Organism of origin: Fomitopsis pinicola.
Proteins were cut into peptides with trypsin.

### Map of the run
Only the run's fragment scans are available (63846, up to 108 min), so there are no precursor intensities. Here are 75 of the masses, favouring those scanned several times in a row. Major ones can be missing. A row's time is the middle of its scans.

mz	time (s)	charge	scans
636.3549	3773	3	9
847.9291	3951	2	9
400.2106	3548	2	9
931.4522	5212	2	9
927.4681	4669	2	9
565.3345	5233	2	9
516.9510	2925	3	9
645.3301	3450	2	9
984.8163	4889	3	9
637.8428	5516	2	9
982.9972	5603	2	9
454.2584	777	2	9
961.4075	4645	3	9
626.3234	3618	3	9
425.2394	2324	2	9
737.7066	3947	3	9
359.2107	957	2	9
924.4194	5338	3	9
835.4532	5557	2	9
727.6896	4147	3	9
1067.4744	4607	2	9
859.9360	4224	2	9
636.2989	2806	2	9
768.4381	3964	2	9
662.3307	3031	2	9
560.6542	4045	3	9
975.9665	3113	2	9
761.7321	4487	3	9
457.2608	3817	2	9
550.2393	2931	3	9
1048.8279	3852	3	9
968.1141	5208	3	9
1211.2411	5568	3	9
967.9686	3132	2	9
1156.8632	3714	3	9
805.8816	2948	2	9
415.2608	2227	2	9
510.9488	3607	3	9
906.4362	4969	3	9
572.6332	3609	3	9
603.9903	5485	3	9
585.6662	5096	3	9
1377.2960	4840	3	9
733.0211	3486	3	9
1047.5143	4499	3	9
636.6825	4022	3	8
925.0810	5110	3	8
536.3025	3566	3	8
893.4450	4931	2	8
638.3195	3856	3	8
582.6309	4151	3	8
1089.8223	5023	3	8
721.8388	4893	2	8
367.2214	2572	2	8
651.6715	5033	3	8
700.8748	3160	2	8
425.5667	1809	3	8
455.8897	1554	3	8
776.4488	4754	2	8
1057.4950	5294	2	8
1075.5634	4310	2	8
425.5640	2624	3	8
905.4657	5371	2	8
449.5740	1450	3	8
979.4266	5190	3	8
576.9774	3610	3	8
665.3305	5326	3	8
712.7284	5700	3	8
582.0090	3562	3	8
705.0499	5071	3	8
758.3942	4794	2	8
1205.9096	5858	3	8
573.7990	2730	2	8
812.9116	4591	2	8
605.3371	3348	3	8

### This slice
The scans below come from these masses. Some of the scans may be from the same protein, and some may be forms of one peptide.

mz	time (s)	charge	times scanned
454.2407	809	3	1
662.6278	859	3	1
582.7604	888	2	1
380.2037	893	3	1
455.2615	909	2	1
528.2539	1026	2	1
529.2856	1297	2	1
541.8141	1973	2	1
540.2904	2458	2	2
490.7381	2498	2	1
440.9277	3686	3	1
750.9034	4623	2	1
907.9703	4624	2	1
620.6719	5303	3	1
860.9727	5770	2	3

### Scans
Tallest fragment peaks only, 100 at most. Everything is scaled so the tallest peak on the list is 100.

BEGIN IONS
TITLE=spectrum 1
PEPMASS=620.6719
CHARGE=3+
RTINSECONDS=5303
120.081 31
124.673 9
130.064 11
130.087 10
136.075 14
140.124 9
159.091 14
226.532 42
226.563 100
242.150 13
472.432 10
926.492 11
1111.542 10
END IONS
Leading candidate: IQGALHNSIFSIGDLFK
Confidence in the match: 0.60
Peak identities:
m/z 926.492: y8
m/z 242.150: b2
m/z 130.087: y1-NH3
m/z 120.081: F immonium

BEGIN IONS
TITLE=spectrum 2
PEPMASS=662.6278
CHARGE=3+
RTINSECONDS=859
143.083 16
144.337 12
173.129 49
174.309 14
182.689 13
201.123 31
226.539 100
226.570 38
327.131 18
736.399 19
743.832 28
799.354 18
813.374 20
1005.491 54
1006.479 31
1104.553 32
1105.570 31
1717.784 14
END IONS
Leading candidate: AADNQGEEETKTADYSTR
Confidence in the match: 0.60
Peak identities:
m/z 813.374: y7
m/z 743.832: y13++
m/z 143.083: b2
m/z 799.354: y14-NH3++

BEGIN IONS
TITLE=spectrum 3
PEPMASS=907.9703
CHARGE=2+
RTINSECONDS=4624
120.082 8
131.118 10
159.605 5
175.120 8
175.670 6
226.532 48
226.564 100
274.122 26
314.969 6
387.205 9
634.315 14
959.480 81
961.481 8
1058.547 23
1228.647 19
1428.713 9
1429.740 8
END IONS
Leading candidate: IC[Carbamidomethyl]IAEGLVPLDTSPSSR
Confidence in the match: 0.90
Peak identities:
m/z 175.120: y1
m/z 634.315: y6
m/z 959.480: y9
m/z 1058.547: y10
m/z 1228.647: y12
m/z 274.122: b2
m/z 387.205: b3

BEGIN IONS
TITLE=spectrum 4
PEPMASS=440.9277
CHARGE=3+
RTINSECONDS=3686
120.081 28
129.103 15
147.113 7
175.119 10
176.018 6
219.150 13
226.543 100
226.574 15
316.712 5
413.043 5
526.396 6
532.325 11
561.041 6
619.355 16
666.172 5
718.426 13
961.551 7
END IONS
Leading candidate: VFIDKVSPFIR
Confidence in the match: 0.95
Peak identities:
m/z 175.119: y1
m/z 532.325: y4
m/z 619.355: y5
m/z 718.426: y6
m/z 961.551: y8
m/z 219.150: a2
m/z 120.081: F immonium

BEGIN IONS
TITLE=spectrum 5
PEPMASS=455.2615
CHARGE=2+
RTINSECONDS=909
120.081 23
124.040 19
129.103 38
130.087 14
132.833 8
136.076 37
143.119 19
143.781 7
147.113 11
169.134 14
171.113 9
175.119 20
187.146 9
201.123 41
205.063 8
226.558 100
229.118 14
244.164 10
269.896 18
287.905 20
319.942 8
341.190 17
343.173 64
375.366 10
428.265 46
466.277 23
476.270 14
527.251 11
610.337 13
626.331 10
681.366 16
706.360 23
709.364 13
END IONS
Leading candidate: GIIVGEHGK
Confidence in the match: 0.80
Peak identities:
m/z 147.113: y1
m/z 341.190: y3
m/z 527.251: y5
m/z 626.331: y6
m/z 171.113: b2
m/z 129.103: y1-H2O
m/z 130.087: y1-NH3
m/z 143.119: a2

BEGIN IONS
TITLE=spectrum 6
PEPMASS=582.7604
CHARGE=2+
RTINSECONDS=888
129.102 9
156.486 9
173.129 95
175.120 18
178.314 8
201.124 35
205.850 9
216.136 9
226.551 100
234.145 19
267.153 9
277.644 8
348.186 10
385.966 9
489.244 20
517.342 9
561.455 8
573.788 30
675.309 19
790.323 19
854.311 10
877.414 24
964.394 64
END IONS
Leading candidate: SLSSDADNAER
Confidence in the match: 0.99
Peak identities:
m/z 175.120: y1
m/z 489.244: y4
m/z 675.309: y6
m/z 964.394: y9
m/z 201.124: b2
m/z 790.323: b8
m/z 173.129: a2

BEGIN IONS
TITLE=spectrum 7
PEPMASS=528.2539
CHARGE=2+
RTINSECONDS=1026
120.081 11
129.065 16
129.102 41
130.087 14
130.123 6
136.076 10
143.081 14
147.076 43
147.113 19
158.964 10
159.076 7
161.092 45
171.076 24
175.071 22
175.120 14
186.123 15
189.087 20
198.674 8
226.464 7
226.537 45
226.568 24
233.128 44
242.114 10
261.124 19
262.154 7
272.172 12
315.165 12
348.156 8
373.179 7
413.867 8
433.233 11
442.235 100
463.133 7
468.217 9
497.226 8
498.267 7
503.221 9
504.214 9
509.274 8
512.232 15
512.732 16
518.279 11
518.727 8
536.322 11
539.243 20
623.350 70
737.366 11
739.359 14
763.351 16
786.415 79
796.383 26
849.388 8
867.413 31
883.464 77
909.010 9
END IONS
Leading candidate: TSAGSIDYNK
Confidence in the match: 0.99
Peak identities:
m/z 147.113: y1
m/z 539.243: y4
m/z 739.359: y6
m/z 796.383: y7
m/z 867.413: y8
m/z 189.087: b2
m/z 129.102: y1-H2O
m/z 130.087: y1-NH3
m/z 171.076: b2-H2O
m/z 242.114: b3-H2O
m/z 161.092: a2
m/z 136.076: Y immonium

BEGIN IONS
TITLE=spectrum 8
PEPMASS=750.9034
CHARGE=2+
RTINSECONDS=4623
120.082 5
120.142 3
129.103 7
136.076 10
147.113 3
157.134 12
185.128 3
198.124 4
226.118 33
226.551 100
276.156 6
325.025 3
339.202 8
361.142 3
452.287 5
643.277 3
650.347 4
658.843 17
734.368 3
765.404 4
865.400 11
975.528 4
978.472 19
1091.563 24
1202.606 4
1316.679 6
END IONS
Leading candidate: ALPQLLMTDEIEK
Confidence in the match: 0.99
Peak identities:
m/z 147.113: y1
m/z 276.156: y2
m/z 734.368: y6
m/z 865.400: y7
m/z 978.472: y8
m/z 1091.563: y9
m/z 1316.679: y11
m/z 658.843: y11++
m/z 185.128: b2
m/z 129.103: y1-H2O
m/z 1202.606: y10-NH3
m/z 157.134: a2
m/z 339.202: internal-LPQ
m/z 452.287: internal-LPQL

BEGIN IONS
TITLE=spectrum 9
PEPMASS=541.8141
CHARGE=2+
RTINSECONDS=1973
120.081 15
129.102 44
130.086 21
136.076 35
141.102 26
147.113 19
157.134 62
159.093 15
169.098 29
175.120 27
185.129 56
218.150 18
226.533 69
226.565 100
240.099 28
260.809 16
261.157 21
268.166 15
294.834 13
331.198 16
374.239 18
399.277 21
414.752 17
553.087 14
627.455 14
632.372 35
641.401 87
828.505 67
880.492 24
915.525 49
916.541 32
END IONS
Leading candidate: LAEQPGLLNK
Confidence in the match: 0.99
Peak identities:
m/z 147.113: y1
m/z 261.157: y2
m/z 374.239: y3
m/z 641.401: y6
m/z 185.129: b2
m/z 129.102: y1-H2O
m/z 130.086: y1-NH3
m/z 880.492: y8-H2O
m/z 157.134: a2
m/z 268.166: internal-PGL

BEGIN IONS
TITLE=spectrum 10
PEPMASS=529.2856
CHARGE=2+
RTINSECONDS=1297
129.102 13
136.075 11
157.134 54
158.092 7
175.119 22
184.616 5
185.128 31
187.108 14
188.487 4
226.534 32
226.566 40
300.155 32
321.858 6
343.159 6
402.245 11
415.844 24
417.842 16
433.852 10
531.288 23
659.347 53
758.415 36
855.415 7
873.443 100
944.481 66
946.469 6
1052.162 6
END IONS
Leading candidate: IADVQEQVR
Confidence in the match: 0.99
Peak identities:
m/z 175.119: y1
m/z 402.245: y3
m/z 531.288: y4
m/z 659.347: y5
m/z 758.415: y6
m/z 873.443: y7
m/z 944.481: y8
m/z 185.128: b2
m/z 300.155: b3
m/z 158.092: y1-NH3
m/z 157.134: a2
m/z 343.159: internal-DVQ

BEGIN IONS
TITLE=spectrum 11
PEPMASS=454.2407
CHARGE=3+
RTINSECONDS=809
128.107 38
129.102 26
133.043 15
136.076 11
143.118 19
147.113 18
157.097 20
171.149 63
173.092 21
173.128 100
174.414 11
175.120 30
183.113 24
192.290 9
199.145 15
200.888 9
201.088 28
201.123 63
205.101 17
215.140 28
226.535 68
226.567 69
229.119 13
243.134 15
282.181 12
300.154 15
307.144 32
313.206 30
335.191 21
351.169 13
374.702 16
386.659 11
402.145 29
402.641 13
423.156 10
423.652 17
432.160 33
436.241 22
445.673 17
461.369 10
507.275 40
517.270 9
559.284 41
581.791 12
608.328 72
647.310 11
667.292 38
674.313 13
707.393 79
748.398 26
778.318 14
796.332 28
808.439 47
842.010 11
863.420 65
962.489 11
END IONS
Leading candidate: VVEAVDTETNKR
Confidence in the match: 0.99
Peak identities:
m/z 175.120: y1
m/z 748.398: y6
m/z 374.702: y6++
m/z 863.420: y7
m/z 962.489: y8
m/z 517.270: y9++
m/z 581.791: y10++
m/z 199.145: b2
m/z 171.149: a2

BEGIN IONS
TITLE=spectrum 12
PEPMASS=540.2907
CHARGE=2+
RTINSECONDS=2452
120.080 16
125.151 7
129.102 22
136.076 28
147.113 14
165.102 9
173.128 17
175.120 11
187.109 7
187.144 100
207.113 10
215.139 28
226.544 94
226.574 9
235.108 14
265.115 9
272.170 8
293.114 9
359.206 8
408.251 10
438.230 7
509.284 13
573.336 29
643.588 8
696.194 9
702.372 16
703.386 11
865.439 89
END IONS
Leading candidate: TIYETLSPR
Confidence in the match: 0.99
Peak identities:
m/z 175.120: y1
m/z 272.170: y2
m/z 359.206: y3
m/z 573.336: y5
m/z 702.372: y6
m/z 865.439: y7
m/z 215.139: b2
m/z 187.144: a2
m/z 293.114: internal-YE
m/z 136.076: Y immonium

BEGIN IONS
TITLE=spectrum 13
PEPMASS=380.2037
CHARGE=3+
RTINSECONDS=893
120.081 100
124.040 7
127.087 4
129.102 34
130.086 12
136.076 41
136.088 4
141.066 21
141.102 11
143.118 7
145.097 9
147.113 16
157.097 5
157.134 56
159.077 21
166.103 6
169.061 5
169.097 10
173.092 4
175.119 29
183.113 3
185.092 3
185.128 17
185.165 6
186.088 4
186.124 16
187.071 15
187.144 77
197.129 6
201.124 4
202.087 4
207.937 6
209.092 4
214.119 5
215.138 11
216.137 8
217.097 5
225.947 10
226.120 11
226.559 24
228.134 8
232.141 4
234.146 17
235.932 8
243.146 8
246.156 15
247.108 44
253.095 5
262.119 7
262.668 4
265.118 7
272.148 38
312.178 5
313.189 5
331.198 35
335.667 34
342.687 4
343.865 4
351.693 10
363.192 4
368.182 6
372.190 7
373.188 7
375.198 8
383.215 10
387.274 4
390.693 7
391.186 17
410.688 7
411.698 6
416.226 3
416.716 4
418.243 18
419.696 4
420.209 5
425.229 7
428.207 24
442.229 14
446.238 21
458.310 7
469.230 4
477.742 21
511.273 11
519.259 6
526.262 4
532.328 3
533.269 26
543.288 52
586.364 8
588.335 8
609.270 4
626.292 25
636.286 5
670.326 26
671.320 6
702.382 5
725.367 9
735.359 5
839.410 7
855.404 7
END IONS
Leading candidate: ALVGQHDSVGR
Confidence in the match: 0.99
Peak identities:
m/z 175.119: y1
m/z 232.141: y2
m/z 418.243: y4
m/z 533.269: y5
m/z 670.326: y6
m/z 335.667: y6++
m/z 855.404: y8
m/z 428.207: y8++
m/z 477.742: y9++
m/z 185.128: b2
m/z 390.693: y7-H2O++
m/z 391.186: y7-NH3++
m/z 419.696: y8-NH3++
m/z 469.230: y9-NH3++
m/z 157.134: a2
Probable co-eluting peptide: GEINVDQAHR/3 at m/z 380.19, with b2 187.071, y2 312.178, y3 383.215, y4 511.273, y6 725.367, y7 839.410

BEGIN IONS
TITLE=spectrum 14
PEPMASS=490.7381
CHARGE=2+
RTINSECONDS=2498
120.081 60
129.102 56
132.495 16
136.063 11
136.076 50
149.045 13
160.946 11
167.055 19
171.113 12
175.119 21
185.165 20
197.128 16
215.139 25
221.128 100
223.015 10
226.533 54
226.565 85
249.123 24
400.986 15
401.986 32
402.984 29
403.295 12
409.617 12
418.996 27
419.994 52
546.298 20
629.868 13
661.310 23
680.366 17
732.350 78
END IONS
Leading candidate: TFADELER
Confidence in the match: 0.80
Peak identities:
m/z 175.119: y1
m/z 546.298: y4
m/z 661.310: y5
m/z 732.350: y6
m/z 249.123: b2
m/z 221.128: a2
m/z 120.081: F immonium

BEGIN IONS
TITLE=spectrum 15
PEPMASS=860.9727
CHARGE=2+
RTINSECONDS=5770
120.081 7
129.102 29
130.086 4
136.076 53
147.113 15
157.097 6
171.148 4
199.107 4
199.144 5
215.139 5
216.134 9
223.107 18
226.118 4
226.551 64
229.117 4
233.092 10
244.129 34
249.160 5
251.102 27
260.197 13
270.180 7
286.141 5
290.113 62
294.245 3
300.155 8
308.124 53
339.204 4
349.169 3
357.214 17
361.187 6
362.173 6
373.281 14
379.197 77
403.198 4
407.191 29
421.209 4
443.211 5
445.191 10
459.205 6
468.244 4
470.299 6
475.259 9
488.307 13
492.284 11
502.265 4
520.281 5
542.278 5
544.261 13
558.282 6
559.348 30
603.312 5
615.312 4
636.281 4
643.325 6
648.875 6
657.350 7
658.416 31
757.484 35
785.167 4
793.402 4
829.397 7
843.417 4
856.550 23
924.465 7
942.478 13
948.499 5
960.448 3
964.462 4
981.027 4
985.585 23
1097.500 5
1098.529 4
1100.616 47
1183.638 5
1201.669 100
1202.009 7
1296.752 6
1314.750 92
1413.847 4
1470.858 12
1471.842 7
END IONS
Leading candidate: YSGILTDEAIVADLLK
Confidence in the match: 0.99
Peak identities:
m/z 147.113: y1
m/z 260.197: y2
m/z 373.281: y3
m/z 488.307: y4
m/z 559.348: y5
m/z 658.416: y6
m/z 1470.858: y14
m/z 251.102: b2
m/z 308.124: b3
m/z 421.209: b4
m/z 129.102: y1-H2O
m/z 130.086: y1-NH3
m/z 470.299: y4-H2O
m/z 233.092: b2-H2O
m/z 290.113: b3-H2O
m/z 403.198: b4-H2O
m/z 223.107: a2
m/z 286.141: internal-VAD
m/z 300.155: internal-ADL
m/z 136.076: Y immonium

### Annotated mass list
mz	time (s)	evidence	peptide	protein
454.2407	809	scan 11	VVEAVDTETNKR	Protein kinase domain-containing protein (S8E8M3)
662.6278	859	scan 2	AADNQGEEETKTADYSTR (uncertain)	Uncharacterized protein (S8FKN9), if the peptide is right
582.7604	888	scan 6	SLSSDADNAER	Eisosome component PIL1-domain-containing protein (S8FIM6)
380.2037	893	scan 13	ALVGQHDSVGR	Uncharacterized protein (S8FKN9)
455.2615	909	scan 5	GIIVGEHGK (uncertain)	Eisosome component PIL1-domain-containing protein (S8FIM6), if the peptide is right
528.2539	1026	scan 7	TSAGSIDYNK	Uncharacterized protein (S8FKN9)
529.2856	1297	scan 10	IADVQEQVR	Uncharacterized protein (S8FKN9)
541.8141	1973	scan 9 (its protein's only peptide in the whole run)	LAEQPGLLNK	Glycine cleavage system H protein (S8FRS5) (rests on one peptide)
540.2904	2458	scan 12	TIYETLSPR	Uncharacterized protein (S8FKN9)
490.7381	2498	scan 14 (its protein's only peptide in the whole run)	TFADELER (uncertain)	N-acetyltransferase domain-containing protein (S8F228), if the peptide is right (rests on one peptide)
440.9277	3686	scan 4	VFIDKVSPFIR	Uncharacterized protein (S8FKN9)
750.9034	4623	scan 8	ALPQLLMTDEIEK	Uncharacterized protein (S8FKN9)
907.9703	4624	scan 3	IC[Carbamidomethyl]IAEGLVPLDTSPSSR	Uncharacterized protein (S8FKN9)
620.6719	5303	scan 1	IQGALHNSIFSIGDLFK (uncertain)	Uncharacterized protein (S8FKN9), if the peptide is right
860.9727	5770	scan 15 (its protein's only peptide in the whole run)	YSGILTDEAIVADLLK	glutathione transferase (A0A165MVK5) (rests on one peptide)

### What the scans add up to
- Scans 3, 4, 7, 8, 10, 12 and 13: 7 peptides of Uncharacterized protein (FOMPIDRAFT_1051110, S8FKN9, Fomitopsis schrenkii). These scans cover residues 572-580, 603-615, 894-910, 930-938, 961-971, 1033-1043 and 1057-1066 of its 1380 residues. Scans 1 and 2 may belong here too.